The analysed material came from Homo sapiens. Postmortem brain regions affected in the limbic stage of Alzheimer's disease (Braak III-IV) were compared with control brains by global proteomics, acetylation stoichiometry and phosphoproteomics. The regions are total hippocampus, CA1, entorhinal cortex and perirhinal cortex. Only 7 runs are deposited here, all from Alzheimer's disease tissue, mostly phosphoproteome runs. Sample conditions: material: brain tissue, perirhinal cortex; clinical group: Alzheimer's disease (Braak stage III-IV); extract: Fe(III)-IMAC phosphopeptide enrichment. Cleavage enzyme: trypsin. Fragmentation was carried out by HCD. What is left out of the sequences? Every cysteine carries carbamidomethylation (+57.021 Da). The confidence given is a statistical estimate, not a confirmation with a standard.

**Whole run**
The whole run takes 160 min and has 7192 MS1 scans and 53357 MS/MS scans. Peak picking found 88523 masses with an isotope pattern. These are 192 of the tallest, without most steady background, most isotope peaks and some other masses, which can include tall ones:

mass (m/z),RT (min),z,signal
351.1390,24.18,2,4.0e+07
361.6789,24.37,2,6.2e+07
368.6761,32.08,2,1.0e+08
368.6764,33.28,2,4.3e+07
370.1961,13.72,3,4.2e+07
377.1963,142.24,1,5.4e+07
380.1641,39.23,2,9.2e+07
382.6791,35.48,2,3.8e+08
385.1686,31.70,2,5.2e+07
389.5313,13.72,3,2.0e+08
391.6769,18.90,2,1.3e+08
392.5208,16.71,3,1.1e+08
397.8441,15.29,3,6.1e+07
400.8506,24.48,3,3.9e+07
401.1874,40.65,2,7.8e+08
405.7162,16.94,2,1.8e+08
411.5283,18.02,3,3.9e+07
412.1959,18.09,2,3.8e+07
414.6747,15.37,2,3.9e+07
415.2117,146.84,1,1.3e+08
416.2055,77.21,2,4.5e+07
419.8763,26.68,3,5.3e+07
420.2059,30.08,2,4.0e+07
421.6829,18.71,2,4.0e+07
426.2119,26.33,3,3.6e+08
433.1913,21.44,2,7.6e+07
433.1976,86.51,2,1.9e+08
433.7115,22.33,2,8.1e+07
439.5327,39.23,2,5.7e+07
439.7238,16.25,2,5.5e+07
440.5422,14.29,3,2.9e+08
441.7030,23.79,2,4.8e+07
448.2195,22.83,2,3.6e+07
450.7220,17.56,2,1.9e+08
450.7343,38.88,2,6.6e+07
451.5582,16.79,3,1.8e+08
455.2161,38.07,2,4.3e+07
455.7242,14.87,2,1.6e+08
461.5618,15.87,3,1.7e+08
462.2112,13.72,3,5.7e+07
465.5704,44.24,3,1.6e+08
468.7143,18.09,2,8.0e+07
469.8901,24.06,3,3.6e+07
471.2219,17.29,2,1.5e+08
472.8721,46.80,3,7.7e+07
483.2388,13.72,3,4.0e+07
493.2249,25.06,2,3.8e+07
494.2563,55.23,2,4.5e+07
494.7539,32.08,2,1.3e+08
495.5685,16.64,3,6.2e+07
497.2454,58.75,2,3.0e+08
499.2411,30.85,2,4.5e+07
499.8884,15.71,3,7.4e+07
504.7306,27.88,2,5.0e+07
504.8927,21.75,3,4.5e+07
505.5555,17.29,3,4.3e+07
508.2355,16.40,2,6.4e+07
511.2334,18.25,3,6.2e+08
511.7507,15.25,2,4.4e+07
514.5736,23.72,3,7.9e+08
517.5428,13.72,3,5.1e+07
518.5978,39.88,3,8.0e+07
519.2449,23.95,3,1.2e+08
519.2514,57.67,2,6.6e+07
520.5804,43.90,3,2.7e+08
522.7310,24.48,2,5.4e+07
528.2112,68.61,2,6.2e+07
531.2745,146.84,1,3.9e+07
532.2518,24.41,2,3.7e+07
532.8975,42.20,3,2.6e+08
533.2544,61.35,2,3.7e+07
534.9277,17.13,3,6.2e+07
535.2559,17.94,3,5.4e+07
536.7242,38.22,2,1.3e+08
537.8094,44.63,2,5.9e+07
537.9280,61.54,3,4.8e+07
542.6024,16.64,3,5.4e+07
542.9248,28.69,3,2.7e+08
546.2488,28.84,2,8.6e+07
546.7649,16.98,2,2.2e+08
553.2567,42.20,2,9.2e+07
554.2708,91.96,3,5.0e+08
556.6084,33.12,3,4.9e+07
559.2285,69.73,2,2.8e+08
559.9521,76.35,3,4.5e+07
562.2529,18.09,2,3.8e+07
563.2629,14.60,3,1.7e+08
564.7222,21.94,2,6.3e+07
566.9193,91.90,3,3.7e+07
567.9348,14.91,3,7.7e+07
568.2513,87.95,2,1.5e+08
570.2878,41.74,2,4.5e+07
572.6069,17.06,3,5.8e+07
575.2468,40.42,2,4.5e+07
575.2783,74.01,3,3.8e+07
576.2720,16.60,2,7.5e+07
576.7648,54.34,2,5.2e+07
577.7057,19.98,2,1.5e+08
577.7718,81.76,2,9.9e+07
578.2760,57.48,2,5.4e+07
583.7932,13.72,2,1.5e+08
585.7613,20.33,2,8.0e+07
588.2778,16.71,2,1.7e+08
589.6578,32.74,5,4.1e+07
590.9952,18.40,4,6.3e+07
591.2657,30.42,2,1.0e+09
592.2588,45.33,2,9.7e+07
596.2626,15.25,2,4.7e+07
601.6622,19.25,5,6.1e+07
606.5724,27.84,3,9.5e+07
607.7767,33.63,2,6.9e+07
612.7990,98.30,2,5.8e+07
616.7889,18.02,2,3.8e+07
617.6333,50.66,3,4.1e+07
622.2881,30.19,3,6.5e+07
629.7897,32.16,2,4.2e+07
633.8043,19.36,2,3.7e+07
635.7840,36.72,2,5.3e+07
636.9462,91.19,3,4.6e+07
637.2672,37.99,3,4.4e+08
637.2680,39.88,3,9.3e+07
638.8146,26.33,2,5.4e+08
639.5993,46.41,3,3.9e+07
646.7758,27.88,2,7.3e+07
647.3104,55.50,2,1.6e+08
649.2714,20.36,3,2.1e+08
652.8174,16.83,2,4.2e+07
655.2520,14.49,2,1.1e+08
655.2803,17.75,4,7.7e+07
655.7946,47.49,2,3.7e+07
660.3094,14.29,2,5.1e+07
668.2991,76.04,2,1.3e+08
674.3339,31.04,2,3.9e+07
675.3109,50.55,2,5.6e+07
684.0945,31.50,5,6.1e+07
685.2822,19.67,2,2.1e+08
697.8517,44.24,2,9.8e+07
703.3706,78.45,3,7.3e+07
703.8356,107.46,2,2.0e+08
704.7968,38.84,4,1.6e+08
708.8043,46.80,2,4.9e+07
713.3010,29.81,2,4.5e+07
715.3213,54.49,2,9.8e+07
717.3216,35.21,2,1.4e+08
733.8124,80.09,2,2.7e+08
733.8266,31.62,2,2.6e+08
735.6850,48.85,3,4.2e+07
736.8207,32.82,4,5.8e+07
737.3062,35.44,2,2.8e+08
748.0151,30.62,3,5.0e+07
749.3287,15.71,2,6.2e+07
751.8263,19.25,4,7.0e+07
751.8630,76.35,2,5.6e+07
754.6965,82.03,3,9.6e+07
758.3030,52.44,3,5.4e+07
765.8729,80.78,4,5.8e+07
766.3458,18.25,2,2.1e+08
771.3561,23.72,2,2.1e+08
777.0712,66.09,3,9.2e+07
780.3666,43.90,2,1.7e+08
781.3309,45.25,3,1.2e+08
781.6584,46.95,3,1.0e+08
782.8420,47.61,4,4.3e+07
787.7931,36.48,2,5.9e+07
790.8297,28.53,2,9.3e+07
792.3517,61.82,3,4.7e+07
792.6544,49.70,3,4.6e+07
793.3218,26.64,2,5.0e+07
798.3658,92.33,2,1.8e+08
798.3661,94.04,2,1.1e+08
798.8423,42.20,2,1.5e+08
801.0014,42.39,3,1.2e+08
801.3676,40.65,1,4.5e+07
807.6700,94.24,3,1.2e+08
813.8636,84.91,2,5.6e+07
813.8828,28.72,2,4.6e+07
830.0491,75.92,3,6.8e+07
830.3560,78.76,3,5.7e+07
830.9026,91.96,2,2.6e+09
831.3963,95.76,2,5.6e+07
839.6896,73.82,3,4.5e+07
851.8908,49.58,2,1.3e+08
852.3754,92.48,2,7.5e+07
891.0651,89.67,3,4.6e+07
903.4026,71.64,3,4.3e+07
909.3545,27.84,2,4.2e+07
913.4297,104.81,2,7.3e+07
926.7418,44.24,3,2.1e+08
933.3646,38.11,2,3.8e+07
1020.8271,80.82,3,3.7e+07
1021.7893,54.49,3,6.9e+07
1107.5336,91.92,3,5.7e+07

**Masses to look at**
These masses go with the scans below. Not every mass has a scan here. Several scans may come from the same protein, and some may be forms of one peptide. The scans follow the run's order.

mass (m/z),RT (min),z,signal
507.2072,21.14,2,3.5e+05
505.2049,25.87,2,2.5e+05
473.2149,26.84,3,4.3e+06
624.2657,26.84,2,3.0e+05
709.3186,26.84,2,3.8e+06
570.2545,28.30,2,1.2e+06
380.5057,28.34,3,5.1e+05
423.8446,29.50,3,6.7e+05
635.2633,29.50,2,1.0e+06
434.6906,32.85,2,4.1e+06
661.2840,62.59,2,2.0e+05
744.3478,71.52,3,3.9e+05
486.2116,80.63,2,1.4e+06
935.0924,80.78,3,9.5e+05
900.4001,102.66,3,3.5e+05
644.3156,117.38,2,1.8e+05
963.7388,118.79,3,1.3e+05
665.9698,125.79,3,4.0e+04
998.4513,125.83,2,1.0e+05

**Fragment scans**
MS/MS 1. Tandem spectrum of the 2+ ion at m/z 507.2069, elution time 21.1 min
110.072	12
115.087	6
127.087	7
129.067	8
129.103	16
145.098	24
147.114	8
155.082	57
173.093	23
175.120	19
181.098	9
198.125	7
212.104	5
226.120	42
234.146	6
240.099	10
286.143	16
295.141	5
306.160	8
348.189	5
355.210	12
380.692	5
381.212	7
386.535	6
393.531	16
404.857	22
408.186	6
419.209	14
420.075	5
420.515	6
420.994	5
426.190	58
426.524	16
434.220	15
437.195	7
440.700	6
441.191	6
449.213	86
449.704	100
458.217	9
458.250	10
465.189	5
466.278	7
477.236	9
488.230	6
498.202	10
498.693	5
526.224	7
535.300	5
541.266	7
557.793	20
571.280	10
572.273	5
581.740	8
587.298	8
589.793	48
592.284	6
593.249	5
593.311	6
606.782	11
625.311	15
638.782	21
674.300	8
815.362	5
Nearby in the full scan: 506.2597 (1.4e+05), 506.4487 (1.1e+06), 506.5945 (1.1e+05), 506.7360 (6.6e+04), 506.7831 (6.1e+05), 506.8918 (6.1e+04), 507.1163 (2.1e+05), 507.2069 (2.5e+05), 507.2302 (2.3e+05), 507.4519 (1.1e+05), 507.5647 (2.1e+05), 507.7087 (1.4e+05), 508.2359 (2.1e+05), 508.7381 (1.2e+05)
Best match: QS[Phospho]FHQMR
Match confidence: probable, 90%
From: Immunoglobulin-like domain-containing receptor 2 (ILDR2, Q71H61)
Labelled peaks:
| m/z | ion |
|---|---|
| 175.12 | y1 |
| 306.16 | y2 |
| 434.22 | y3 |
| 571.28 | y4 |
| 286.14 | y4++ |
| 458.22 | parent-H3PO4++ |
| 498.20 | parent-H2O++ |
| 498.69 | parent-NH3++ |
| 110.07 | immonium H |

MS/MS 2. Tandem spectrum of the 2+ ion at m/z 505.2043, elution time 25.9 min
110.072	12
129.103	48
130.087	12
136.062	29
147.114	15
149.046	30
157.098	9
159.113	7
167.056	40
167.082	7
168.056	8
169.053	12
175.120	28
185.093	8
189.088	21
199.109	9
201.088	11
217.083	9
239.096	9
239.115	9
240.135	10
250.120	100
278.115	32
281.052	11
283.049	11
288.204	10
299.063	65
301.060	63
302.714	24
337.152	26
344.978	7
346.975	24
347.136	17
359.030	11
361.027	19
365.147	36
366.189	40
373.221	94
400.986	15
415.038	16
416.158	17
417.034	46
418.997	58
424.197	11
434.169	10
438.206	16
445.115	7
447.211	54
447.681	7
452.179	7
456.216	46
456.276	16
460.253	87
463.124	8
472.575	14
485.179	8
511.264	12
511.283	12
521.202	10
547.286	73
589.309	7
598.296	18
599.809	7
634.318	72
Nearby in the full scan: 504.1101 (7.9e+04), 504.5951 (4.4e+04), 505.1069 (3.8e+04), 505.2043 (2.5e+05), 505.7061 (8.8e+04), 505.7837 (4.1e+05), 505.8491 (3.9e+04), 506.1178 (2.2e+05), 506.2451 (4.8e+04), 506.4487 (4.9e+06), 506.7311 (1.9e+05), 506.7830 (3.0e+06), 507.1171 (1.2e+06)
Best match: [Gln->pyro-Glu]-QS[Phospho]PSSSPTR
Match confidence: secure, 99%
From: Choline-phosphate cytidylyltransferase A (PCYT1A, P49585)
Labelled peaks:
| m/z | ion |
|---|---|
| 175.12 | y1 |
| 373.22 | y3 |
| 460.25 | y4 |
| 547.29 | y5 |
| 634.32 | y6 |
| 366.19 | y7++ |
| 463.12 | b4 |
| 278.12 | b3-H3PO4 |
| 365.15 | b4-H3PO4 |
| 445.12 | b4-H2O |
| 452.18 | b5-H3PO4 |
| 456.22 | parent-H3PO4++ |

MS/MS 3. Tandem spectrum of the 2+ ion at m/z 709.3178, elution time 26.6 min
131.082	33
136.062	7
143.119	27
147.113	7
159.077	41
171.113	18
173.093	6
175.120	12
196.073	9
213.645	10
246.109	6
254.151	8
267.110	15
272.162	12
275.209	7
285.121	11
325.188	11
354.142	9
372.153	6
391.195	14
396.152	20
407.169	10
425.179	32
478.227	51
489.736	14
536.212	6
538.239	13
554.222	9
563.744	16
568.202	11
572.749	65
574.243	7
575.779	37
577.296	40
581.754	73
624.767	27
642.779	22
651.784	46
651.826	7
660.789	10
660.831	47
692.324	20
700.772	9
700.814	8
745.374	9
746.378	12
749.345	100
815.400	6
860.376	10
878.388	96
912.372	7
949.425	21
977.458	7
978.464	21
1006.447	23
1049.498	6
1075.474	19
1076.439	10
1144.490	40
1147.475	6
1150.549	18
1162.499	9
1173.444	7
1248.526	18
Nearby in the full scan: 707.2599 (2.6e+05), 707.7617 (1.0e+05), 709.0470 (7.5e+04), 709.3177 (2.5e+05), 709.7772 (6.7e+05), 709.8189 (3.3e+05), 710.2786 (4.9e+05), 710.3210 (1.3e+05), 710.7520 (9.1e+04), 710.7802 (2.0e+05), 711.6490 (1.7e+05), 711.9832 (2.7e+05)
Best match: AVTAYS[Phospho]PEDEKK
Match confidence: probable, 90%
From: Uncharacterized protein KIAA0513 (KIAA0513, O60268)
Labelled peaks:
| m/z | ion |
|---|---|
| 147.11 | y1 |
| 275.21 | y2 |
| 745.37 | y6 |
| 912.37 | y7 |
| 171.11 | b2 |
| 272.16 | b3 |
| 977.46 | y8-H3PO4 |
| 254.15 | b3-H2O |
| 325.19 | b4-H2O |
| 143.12 | a2 |

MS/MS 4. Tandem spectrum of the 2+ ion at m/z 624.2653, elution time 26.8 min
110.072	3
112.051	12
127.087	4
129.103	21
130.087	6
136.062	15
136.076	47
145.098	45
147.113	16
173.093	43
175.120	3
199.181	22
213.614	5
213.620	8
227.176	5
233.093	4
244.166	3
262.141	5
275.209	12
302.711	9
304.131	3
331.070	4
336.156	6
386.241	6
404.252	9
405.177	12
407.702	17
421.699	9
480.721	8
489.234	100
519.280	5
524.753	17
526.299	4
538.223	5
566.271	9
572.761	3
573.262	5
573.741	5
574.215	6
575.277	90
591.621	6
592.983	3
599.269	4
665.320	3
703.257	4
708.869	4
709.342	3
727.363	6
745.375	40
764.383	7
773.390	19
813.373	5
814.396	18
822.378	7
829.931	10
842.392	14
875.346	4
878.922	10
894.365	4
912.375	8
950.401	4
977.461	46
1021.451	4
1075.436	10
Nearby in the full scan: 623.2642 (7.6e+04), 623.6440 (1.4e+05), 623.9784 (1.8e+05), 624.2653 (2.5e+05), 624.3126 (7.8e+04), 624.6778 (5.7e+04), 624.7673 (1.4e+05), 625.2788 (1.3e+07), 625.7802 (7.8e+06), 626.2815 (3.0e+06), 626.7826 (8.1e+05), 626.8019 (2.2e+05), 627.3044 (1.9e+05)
Relative to scan 3, the neutral mass is about 170.11 Da lighter. The two peak together, so the shorter may have broken off the longer in the ion source. Shared peaks include that scan's y1, y2, y6 and y7.
Best match: TAYS[Phospho]PEDEKK
Match confidence: secure, 99%
From: Uncharacterized protein KIAA0513 (KIAA0513, O60268)
Labelled peaks:
| m/z | ion |
|---|---|
| 147.11 | y1 |
| 275.21 | y2 |
| 404.25 | y3 |
| 519.28 | y4 |
| 745.38 | y6 |
| 912.38 | y7 |
| 1075.44 | y8 |
| 538.22 | y8++ |
| 573.74 | y9++ |
| 173.09 | b2 |
| 336.16 | b3 |
| 129.10 | y1-H2O |
| 130.09 | y1-NH3 |
| 386.24 | y3-H2O |
| 727.36 | y6-H2O |
| 814.40 | y7-H3PO4 |
| 894.37 | y7-H2O |
| 407.70 | y7-H3PO4++ |
| 977.46 | y8-H3PO4 |
| 489.23 | y8-H3PO4++ |
| 524.75 | y9-H3PO4++ |
| 405.18 | b4-H3PO4 |
| 875.35 | b8-H3PO4 |
| 145.10 | a2 |
| 575.28 | parent-H3PO4++ |
| 331.07 | internal YS[Phospho] |
| 599.27 | internal PEDEK |
| 136.08 | immonium Y |

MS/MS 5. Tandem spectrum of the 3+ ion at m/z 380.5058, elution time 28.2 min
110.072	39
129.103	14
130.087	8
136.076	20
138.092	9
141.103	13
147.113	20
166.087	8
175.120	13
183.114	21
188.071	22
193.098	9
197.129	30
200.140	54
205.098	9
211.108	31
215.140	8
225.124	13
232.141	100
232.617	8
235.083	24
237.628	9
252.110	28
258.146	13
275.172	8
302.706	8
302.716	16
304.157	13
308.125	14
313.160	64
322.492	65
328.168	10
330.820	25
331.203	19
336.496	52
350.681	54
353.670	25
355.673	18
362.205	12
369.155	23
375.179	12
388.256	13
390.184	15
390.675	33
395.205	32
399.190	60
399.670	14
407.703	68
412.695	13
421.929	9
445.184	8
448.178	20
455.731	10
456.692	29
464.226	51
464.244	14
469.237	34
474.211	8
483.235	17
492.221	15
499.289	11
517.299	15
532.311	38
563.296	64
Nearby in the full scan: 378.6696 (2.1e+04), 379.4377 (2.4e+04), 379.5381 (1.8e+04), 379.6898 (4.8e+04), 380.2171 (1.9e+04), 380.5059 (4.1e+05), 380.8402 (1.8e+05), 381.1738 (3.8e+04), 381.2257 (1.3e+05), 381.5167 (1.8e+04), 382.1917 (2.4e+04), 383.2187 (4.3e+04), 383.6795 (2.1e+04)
Best match: NLNHVS[Phospho]YGR
Match confidence: secure, 99%
From: Glutamate dehydrogenase 1, mitochondrial (GLUD1, P00367) (or a close relative)
Labelled peaks:
| m/z | ion |
|---|---|
| 175.12 | y1 |
| 232.14 | y2 |
| 395.21 | y3 |
| 399.67 | y6++ |
| 456.69 | y7++ |
| 464.23 | y4-H3PO4 |
| 232.62 | y4-H3PO4++ |
| 563.30 | y5-H3PO4 |
| 350.68 | y6-H3PO4++ |
| 407.70 | y7-H3PO4++ |
| 448.18 | y7-NH3++ |
| 464.24 | y8-H3PO4++ |
| 211.11 | b2-NH3 |
| 200.14 | a2 |
| 110.07 | immonium H |
| 136.08 | immonium Y |

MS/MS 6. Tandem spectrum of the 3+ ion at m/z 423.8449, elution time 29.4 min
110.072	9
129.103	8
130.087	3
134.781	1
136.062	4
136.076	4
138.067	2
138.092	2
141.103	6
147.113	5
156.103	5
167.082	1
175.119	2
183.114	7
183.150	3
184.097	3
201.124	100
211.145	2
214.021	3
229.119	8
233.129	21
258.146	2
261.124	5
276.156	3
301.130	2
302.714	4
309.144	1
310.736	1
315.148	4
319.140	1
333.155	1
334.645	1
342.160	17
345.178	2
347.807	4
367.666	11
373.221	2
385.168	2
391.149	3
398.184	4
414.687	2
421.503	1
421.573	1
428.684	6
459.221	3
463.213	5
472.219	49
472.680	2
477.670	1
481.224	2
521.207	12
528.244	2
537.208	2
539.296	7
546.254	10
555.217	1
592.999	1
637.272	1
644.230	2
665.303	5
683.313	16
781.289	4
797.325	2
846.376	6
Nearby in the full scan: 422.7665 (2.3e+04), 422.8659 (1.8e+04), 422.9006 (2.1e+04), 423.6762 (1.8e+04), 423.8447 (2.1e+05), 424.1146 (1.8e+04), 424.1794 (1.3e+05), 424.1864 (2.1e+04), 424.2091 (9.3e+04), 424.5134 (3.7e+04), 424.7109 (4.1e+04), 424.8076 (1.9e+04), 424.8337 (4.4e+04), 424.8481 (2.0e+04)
Best match: DLPYHSNS[Phospho]EK
Match confidence: favoured, 75%
Other possibilities: DLPYHS[Phospho]NSEK, outside chance, 25%
From: Immunoglobulin-like domain-containing receptor 2 (ILDR2, Q71H61)
Labelled peaks under the best match:
| m/z | ion |
|---|---|
| 147.11 | y1 |
| 276.16 | y2 |
| 644.23 | y5 |
| 781.29 | y6 |
| 391.15 | y6++ |
| 472.68 | y7++ |
| 521.21 | y8++ |
| 347.81 | y8+++ |
| 229.12 | b2 |
| 129.10 | y1-H2O |
| 130.09 | y1-NH3 |
| 258.15 | y2-H2O |
| 345.18 | y3-H3PO4 |
| 459.22 | y4-H3PO4 |
| 546.25 | y5-H3PO4 |
| 683.31 | y6-H3PO4 |
| 342.16 | y6-H3PO4++ |
| 846.38 | y7-H3PO4 |
| 472.22 | y8-H3PO4++ |
| 201.12 | a2 |
| 183.15 | internal LP-CO |
| 211.15 | internal LP |
| 233.13 | internal PY-CO |
| 261.12 | internal PY |
| 301.13 | internal YH |
| 398.18 | internal PYH |
| 110.07 | immonium H |
| 136.08 | immonium Y |

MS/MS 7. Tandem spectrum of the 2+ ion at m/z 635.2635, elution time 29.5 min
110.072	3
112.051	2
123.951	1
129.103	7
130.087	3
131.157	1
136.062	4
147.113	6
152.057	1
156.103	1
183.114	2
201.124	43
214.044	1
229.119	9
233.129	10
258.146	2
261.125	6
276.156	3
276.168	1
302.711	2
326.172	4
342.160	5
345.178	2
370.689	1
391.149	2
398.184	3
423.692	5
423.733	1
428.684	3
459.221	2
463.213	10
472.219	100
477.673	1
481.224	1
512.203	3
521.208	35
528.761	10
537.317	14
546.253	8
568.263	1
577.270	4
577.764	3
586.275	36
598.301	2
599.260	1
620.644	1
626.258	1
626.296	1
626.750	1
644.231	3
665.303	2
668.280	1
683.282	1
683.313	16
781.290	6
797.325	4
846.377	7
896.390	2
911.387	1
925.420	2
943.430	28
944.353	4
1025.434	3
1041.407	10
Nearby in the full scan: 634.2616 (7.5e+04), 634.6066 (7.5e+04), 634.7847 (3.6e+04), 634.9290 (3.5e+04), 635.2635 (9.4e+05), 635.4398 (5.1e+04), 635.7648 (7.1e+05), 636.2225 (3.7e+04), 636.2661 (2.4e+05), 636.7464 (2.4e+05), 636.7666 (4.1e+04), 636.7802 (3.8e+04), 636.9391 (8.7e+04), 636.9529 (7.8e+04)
Best match: DLPYHSNS[Phospho]EK
Match confidence: probable, 85%
Other possibilities: DLPYHS[Phospho]NSEK, outside chance, 15%
From: Immunoglobulin-like domain-containing receptor 2 (ILDR2, Q71H61)
Labelled peaks under the best match:
| m/z | ion |
|---|---|
| 147.11 | y1 |
| 276.16 | y2 |
| 644.23 | y5 |
| 781.29 | y6 |
| 391.15 | y6++ |
| 944.35 | y7 |
| 1041.41 | y8 |
| 521.21 | y8++ |
| 229.12 | b2 |
| 326.17 | b3 |
| 626.30 | b5 |
| 129.10 | y1-H2O |
| 130.09 | y1-NH3 |
| 258.15 | y2-H2O |
| 345.18 | y3-H3PO4 |
| 459.22 | y4-H3PO4 |
| 546.25 | y5-H3PO4 |
| 683.31 | y6-H3PO4 |
| 342.16 | y6-H3PO4++ |
| 846.38 | y7-H3PO4 |
| 423.69 | y7-H3PO4++ |
| 943.43 | y8-H3PO4 |
| 472.22 | y8-H3PO4++ |
| 512.20 | y8-H2O++ |
| 528.76 | y9-H3PO4++ |
| 896.39 | b8-H3PO4 |
| 1025.43 | b9-H3PO4 |
| 201.12 | a2 |
| 598.30 | a5 |
| 586.28 | parent-H3PO4++ |
| 626.26 | parent-H2O++ |
| 626.75 | parent-NH3++ |
| 233.13 | internal PY-CO |
| 261.13 | internal PY |
| 398.18 | internal PYH |
| 599.26 | internal PYHSN |
| 110.07 | immonium H |

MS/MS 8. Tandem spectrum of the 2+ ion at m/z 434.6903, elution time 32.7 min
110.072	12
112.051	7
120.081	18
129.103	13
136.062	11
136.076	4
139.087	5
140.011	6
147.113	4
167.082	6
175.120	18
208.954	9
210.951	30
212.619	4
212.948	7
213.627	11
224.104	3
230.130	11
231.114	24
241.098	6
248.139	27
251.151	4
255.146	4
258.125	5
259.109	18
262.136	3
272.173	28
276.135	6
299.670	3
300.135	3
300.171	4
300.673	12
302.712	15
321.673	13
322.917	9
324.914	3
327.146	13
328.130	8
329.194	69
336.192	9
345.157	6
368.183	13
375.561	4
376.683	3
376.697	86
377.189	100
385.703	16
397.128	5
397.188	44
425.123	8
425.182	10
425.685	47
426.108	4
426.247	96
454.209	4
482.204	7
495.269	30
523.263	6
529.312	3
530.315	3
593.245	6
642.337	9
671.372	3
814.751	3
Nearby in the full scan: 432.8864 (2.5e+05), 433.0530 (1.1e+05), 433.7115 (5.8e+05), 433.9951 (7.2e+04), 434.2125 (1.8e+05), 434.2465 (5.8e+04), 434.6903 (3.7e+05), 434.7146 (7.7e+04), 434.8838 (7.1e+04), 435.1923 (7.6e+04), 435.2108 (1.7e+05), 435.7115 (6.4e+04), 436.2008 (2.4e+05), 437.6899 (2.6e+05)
Best match: QFS[Phospho]PGPR
Match confidence: secure, 99%
From: Neurobeachin (NBEA, Q8NFP9)
Labelled peaks:
| m/z | ion |
|---|---|
| 175.12 | y1 |
| 272.17 | y2 |
| 329.19 | y3 |
| 426.25 | y4 |
| 213.63 | y4++ |
| 593.25 | y5 |
| 276.14 | b2 |
| 255.15 | y2-NH3 |
| 495.27 | y5-H3PO4 |
| 642.34 | y6-H3PO4 |
| 321.67 | y6-H3PO4++ |
| 258.13 | b2-H2O |
| 259.11 | b2-NH3 |
| 345.16 | b3-H3PO4 |
| 425.12 | b3-H2O |
| 426.11 | b3-NH3 |
| 248.14 | a2 |
| 385.70 | parent-H3PO4++ |
| 425.69 | parent-H2O++ |
| 120.08 | immonium F |

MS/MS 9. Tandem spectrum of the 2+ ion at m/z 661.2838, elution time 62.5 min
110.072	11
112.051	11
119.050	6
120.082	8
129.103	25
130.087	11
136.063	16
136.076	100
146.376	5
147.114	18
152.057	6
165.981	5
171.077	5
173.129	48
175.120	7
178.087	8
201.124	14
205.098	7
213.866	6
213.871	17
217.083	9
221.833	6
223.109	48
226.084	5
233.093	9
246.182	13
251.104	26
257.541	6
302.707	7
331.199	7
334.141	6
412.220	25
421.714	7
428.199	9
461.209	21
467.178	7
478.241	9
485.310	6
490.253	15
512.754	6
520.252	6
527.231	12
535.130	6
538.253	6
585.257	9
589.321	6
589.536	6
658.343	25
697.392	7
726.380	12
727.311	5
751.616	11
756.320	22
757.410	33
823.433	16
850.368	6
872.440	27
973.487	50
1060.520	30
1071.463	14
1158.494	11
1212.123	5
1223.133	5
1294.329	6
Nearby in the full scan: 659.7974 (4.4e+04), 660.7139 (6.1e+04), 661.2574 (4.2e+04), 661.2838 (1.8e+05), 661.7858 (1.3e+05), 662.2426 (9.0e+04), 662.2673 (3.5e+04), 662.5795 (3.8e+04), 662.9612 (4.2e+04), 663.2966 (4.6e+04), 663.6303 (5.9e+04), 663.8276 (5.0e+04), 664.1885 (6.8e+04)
Best match: YSTDVS[Phospho]VDEVK
Match confidence: secure, 99%
From: Glutamate dehydrogenase 1, mitochondrial (GLUD1, P00367) (or a close relative)
Labelled peaks:
| m/z | ion |
|---|---|
| 147.11 | y1 |
| 246.18 | y2 |
| 490.25 | y4 |
| 589.32 | y5 |
| 756.32 | y6 |
| 428.20 | y7++ |
| 1071.46 | y9 |
| 1158.49 | y10 |
| 251.10 | b2 |
| 467.18 | b4 |
| 129.10 | y1-H2O |
| 130.09 | y1-NH3 |
| 658.34 | y6-H3PO4 |
| 757.41 | y7-H3PO4 |
| 872.44 | y8-H3PO4 |
| 973.49 | y9-H3PO4 |
| 527.23 | y9-H2O++ |
| 1060.52 | y10-H3PO4 |
| 233.09 | b2-H2O |
| 334.14 | b3-H2O |
| 223.11 | a2 |
| 217.08 | internal TD |
| 136.08 | immonium Y |

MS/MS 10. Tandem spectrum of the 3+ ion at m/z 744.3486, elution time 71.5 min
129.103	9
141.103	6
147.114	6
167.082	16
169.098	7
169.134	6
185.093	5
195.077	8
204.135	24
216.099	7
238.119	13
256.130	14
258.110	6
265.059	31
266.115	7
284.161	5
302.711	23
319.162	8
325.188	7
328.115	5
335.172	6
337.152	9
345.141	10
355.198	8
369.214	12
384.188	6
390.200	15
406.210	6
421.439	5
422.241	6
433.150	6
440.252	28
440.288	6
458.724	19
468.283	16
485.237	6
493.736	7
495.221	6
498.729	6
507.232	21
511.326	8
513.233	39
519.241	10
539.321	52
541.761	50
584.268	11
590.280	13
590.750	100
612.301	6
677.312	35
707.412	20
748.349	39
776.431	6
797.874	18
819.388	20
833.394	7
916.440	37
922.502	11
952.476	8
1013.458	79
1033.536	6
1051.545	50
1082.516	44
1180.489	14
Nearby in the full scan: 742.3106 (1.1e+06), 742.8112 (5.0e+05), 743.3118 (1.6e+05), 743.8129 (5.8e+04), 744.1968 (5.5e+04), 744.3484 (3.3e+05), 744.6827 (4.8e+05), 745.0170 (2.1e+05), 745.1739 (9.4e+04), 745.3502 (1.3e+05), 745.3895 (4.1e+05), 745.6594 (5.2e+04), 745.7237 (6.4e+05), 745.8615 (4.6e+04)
Best match: VPSALAPASQEPS[Phospho]PAASAEADGK
Match confidence: secure, 99%
From: Dynamin-1-like protein (DNM1L, O00429)
Labelled peaks:
| m/z | ion |
|---|---|
| 147.11 | y1 |
| 204.14 | y2 |
| 319.16 | y3 |
| 390.20 | y4 |
| 519.24 | y5 |
| 590.28 | y6 |
| 677.31 | y7 |
| 748.35 | y8 |
| 819.39 | y9 |
| 916.44 | y10 |
| 458.72 | y10++ |
| 1180.49 | y12 |
| 590.75 | y12++ |
| 284.16 | b3 |
| 355.20 | b4 |
| 468.28 | b5 |
| 539.32 | b6 |
| 707.41 | b8 |
| 922.50 | b10 |
| 1051.55 | b11 |
| 129.10 | y1-H2O |
| 1082.52 | y12-H3PO4 |
| 541.76 | y12-H3PO4++ |
| 797.87 | y17-H3PO4++ |
| 833.39 | y18-H3PO4++ |
| 776.43 | b9-H2O |
| 1033.54 | b11-H2O |
| 169.13 | a2 |
| 440.29 | a5 |
| 511.33 | a6 |
| 141.10 | internal AP-CO |
| 167.08 | internal PS-H2O |
| 169.10 | internal AP |
| 185.09 | internal PS |
| 216.10 | internal SQ |
| 238.12 | internal PSA-H2O |
| 256.13 | internal PSA |
| 258.11 | internal QE |
| 265.06 | internal PS[Phospho] |
| 345.14 | internal SQE |
| 369.21 | internal PSAL |
| 384.19 | internal PASQ |
| 433.15 | internal PS[Phospho]PA |
| 440.25 | internal PSALA |
| 513.23 | internal PASQE |

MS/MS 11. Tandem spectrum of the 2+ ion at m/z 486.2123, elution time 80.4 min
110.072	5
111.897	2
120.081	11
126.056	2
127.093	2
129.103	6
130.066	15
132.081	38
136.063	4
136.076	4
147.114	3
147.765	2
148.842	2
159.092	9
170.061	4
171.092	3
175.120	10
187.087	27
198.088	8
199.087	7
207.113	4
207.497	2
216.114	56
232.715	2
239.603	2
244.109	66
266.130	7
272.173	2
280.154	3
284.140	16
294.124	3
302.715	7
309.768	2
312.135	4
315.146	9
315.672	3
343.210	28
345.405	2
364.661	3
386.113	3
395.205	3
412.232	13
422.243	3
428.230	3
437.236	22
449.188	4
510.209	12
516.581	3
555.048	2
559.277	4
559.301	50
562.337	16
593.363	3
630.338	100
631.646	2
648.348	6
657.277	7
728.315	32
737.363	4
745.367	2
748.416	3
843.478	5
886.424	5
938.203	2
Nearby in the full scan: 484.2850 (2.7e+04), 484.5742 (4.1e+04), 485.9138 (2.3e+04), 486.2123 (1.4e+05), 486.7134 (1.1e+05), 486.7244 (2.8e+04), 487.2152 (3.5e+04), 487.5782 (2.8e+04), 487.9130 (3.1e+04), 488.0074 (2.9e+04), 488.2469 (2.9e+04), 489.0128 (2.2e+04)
Best match: GWAFS[Phospho]PAR
Match confidence: secure, 99%
From: Immunoglobulin-like domain-containing receptor 2 (ILDR2, Q71H61)
Labelled peaks:
| m/z | ion |
|---|---|
| 175.12 | y1 |
| 343.21 | y3 |
| 510.21 | y4 |
| 657.28 | y5 |
| 728.32 | y6 |
| 364.66 | y6++ |
| 244.11 | b2 |
| 315.15 | b3 |
| 412.23 | y4-H3PO4 |
| 559.30 | y5-H3PO4 |
| 280.15 | y5-H3PO4++ |
| 630.34 | y6-H3PO4 |
| 315.67 | y6-H3PO4++ |
| 449.19 | y7-NH3++ |
| 216.11 | a2 |
| 386.11 | internal AFS[Phospho] |
| 120.08 | immonium F |
| 159.09 | immonium W |

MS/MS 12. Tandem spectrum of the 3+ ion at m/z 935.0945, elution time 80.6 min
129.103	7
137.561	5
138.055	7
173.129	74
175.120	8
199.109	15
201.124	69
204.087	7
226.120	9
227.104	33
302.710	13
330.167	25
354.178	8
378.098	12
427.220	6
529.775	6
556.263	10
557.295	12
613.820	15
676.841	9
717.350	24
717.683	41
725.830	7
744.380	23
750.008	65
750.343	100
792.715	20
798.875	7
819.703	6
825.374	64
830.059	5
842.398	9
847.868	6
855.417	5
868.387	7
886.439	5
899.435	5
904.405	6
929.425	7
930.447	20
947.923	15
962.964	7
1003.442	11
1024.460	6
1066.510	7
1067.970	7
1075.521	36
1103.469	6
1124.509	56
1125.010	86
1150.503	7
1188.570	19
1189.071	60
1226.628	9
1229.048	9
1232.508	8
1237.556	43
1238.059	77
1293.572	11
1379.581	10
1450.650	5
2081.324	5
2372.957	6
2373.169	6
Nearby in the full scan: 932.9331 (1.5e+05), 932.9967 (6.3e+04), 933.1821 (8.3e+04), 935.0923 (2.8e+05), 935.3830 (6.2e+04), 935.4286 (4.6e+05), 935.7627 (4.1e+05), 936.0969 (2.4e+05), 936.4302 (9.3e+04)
Best match: SLEPEPQQSLEDGS[Phospho]PAKGEPSQAWR
Match confidence: secure, 99%
From: Protein HID1 (HID1, Q8IV36)
Labelled peaks:
| m/z | ion |
|---|---|
| 175.12 | y1 |
| 744.38 | y6 |
| 930.45 | y8 |
| 529.78 | y9++ |
| 1226.63 | y11 |
| 613.82 | y11++ |
| 1450.65 | y13 |
| 725.83 | y13++ |
| 847.87 | y15++ |
| 904.41 | y16++ |
| 947.92 | y17++ |
| 1124.51 | y20++ |
| 1237.56 | y22++ |
| 825.37 | y22+++ |
| 868.39 | y23+++ |
| 201.12 | b2 |
| 330.17 | b3 |
| 427.22 | b4 |
| 556.26 | b5 |
| 855.42 | y7-H2O |
| 676.84 | y13-H3PO4++ |
| 798.88 | y15-H3PO4++ |
| 962.96 | y18-H3PO4++ |
| 1003.44 | y18-NH3++ |
| 1075.52 | y20-H3PO4++ |
| 1188.57 | y22-H3PO4++ |
| 1229.05 | y22-NH3++ |
| 1293.57 | y23-NH3++ |
| 173.13 | a2 |
| 929.43 | parent-NH3+++ |
| 199.11 | internal EP-CO |
| 226.12 | internal PQ |
| 227.10 | internal EP |
| 354.18 | internal PQQ |
| 1125.01 | y20++ M+1 |
| 1238.06 | y22++ M+1 |

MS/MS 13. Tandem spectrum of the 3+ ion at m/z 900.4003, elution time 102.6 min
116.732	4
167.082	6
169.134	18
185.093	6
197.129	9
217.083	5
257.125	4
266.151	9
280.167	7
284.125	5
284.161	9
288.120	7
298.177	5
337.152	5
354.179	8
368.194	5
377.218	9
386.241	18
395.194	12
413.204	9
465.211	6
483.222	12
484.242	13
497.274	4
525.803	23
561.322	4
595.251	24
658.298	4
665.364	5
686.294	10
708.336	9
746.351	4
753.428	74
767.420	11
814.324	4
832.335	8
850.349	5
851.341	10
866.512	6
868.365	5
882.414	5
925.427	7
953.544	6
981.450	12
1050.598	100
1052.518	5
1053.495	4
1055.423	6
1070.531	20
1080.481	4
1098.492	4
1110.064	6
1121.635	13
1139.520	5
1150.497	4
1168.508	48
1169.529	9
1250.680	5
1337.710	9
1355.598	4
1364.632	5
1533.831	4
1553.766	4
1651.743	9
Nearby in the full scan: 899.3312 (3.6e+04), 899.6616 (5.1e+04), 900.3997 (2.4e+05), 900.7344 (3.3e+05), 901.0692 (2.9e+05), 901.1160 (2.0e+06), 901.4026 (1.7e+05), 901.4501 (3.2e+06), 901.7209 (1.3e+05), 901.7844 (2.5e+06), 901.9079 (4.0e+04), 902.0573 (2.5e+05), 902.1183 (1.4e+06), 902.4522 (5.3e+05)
Best match: DSVDSGSTTPNSPVSESALCIPSS[Phospho]PK
Match confidence: favoured, 70%
Other possibilities: DSVDSGSTTPNSPVSESALCIPS[Phospho]SPK, outside chance, 20%
From: Metabotropic glutamate receptor 5 (GRM5, P41594)
Labelled peaks under the best match:
| m/z | ion |
|---|---|
| 595.25 | y5 |
| 708.34 | y6 |
| 868.37 | y7 |
| 981.45 | y8 |
| 1139.52 | y10 |
| 1355.60 | y12 |
| 925.43 | y17++ |
| 1098.49 | y21++ |
| 850.35 | b9 |
| 497.27 | y5-H3PO4 |
| 851.34 | y7-NH3 |
| 284.13 | b3-H2O |
| 832.34 | b9-H2O |

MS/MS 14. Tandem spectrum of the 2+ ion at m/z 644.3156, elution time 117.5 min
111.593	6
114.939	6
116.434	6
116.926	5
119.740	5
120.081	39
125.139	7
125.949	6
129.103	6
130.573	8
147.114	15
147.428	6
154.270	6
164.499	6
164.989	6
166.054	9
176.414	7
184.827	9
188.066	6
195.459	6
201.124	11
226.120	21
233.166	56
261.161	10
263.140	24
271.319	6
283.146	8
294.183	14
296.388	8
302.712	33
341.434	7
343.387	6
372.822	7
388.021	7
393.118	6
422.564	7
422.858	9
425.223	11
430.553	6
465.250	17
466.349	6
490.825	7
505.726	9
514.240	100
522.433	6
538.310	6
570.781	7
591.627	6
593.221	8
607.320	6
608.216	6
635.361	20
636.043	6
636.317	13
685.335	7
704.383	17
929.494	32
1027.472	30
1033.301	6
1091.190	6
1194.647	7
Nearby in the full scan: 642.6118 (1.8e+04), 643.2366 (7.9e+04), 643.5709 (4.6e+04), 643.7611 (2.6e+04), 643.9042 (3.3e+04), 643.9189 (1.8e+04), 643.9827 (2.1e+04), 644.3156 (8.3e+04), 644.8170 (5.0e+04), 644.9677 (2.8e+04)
Best match: FLPQS[Phospho]PLMFK
Match confidence: secure, 99%
From: Neurobeachin (NBEA, Q8NFP9)
Labelled peaks:
| m/z | ion |
|---|---|
| 147.11 | y1 |
| 294.18 | y2 |
| 425.22 | y3 |
| 538.31 | y4 |
| 635.36 | y5 |
| 1027.47 | y8 |
| 514.24 | y8++ |
| 570.78 | y9++ |
| 261.16 | b2 |
| 129.10 | y1-H2O |
| 704.38 | y6-H3PO4 |
| 929.49 | y8-H3PO4 |
| 465.25 | y8-H3PO4++ |
| 505.73 | y8-NH3++ |
| 233.17 | a2 |
| 226.12 | internal PQ |
| 393.12 | internal PQS[Phospho] |
| 120.08 | immonium F |

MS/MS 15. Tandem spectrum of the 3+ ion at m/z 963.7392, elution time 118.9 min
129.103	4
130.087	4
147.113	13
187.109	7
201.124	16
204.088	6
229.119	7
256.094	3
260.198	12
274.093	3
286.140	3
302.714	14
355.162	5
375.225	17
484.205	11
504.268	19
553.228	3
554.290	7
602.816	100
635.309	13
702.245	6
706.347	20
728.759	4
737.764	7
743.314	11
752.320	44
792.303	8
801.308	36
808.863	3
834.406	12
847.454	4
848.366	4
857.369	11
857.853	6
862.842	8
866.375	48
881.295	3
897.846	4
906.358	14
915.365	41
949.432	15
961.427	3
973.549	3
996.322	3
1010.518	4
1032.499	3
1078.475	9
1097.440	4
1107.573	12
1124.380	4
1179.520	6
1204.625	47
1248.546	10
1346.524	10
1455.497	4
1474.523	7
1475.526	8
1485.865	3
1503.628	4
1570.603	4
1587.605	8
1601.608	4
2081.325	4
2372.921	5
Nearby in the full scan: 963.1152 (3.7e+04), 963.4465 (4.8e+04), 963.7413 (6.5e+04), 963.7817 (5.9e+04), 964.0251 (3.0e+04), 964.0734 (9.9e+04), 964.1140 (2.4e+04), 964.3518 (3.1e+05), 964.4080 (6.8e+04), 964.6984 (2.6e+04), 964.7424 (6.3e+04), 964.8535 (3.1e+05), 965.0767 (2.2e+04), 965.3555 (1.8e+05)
Best match: AGSS[Phospho]QDDQEDASDDALPPYSELELTR
Match confidence: outside chance, 20%
Other possibilities: AGS[Phospho]SQDDQEDASDDALPPYSELELTR, outside chance, 20%; AGSSQDDQEDAS[Phospho]DDALPPYSELELTR, outside chance, 15%; something else, uncertain, 45%
From: Immunoglobulin-like domain-containing receptor 2 (ILDR2, Q71H61), if the peptide is right
Labelled peaks under the best match:
| m/z | ion |
|---|---|
| 847.45 | y7 |
| 1010.52 | y8 |
| 1107.57 | y9 |
| 554.29 | y9++ |
| 1204.63 | y10 |
| 602.82 | y10++ |
| 1474.52 | b15-H3PO4 |
| 1587.61 | b16-H3PO4 |
| 1475.53 | b15-H3PO4 M+1 |

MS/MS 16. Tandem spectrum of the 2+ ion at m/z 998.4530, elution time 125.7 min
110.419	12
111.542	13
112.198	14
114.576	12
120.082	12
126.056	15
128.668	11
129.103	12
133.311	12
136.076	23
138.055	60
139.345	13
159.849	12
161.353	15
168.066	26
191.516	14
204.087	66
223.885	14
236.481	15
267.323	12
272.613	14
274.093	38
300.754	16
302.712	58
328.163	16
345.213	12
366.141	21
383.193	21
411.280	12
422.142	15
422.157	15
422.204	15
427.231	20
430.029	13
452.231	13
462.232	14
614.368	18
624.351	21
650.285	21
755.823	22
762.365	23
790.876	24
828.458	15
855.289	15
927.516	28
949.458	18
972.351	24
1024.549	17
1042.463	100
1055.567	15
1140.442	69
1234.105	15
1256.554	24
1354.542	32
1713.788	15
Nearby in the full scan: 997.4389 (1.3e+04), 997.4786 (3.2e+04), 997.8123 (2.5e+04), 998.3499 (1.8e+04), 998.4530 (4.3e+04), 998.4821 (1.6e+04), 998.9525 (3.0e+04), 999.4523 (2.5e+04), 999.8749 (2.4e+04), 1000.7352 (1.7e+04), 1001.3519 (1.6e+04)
Best match: GFIGPGIDVPAPDMS[Phospho]TGER
Match confidence: probable, 90%
From: Glutamate dehydrogenase 1, mitochondrial (GLUD1, P00367)
Labelled peaks:
| m/z | ion |
|---|---|
| 462.23 | y4 |
| 972.35 | y8 |
| 1140.44 | y10 |
| 1354.54 | y12 |
| 1024.55 | b11 |
| 1042.46 | y10-H3PO4 |
| 1256.55 | y12-H3PO4 |
| 762.37 | y15-H3PO4++ |
| 790.88 | y16-H3PO4++ |
| 624.35 | b7-H2O |
| 949.46 | parent-H3PO4++ |
| 383.19 | internal PGID |
| 120.08 | immonium F |

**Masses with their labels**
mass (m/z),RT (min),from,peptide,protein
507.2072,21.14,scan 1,QS[Phospho]FHQMR,ILDR2
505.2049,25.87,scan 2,[Gln->pyro-Glu]-QS[Phospho]PSSSPTR,PCYT1A
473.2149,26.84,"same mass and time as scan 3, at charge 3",AVTAYS[Phospho]PEDEKK,KIAA0513
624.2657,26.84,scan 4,TAYS[Phospho]PEDEKK,KIAA0513
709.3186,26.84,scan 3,AVTAYS[Phospho]PEDEKK,KIAA0513
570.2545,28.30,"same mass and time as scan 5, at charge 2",NLNHVS[Phospho]YGR,GLUD1 (or a close relative)
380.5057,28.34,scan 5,NLNHVS[Phospho]YGR,GLUD1 (or a close relative)
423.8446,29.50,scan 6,DLPYHSNS[Phospho]EK (site uncertain),ILDR2
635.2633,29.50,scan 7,DLPYHSNS[Phospho]EK (site uncertain),ILDR2
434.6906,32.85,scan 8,QFS[Phospho]PGPR,NBEA
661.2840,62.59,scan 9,YSTDVS[Phospho]VDEVK,GLUD1 (or a close relative)
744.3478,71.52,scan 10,VPSALAPASQEPS[Phospho]PAASAEADGK,DNM1L
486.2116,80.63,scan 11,GWAFS[Phospho]PAR,ILDR2
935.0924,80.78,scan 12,SLEPEPQQSLEDGS[Phospho]PAKGEPSQAWR,HID1
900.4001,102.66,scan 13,DSVDSGSTTPNSPVSESALCIPSS[Phospho]PK (site uncertain),GRM5
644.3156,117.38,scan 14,FLPQS[Phospho]PLMFK,NBEA
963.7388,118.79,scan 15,AGSS[Phospho]QDDQEDASDDALPPYSELELTR (only a guess),"ILDR2, if the peptide is right"
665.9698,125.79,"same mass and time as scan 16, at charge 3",GFIGPGIDVPAPDMS[Phospho]TGER,GLUD1
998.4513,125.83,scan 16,GFIGPGIDVPAPDMS[Phospho]TGER,GLUD1

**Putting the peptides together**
- Scans 1, 6, 7 and 11: 3 peptides of Immunoglobulin-like domain-containing receptor 2 (ILDR2, Q71H61). These scans cover residues 351-357, 494-501 and 609-618 of its 639 residues. Scan 15 may belong here too.
- Scans 3 and 4: 2 peptides of Uncharacterized protein KIAA0513 (KIAA0513, O60268). These scans cover residues 274-285 of its 411 residues.
- Scans 5, 9 and 16: 3 peptides of Glutamate dehydrogenase 1, mitochondrial (GLUD1, P00367). These scans cover residues 152-162, 213-231 and 445-453 of its 558 residues. 2 of the peptides could also come from a close relative.
- Scans 8 and 14: 2 peptides of Neurobeachin (NBEA, Q8NFP9). These scans cover residues 1319-1325 and 2571-2580 of its 2946 residues.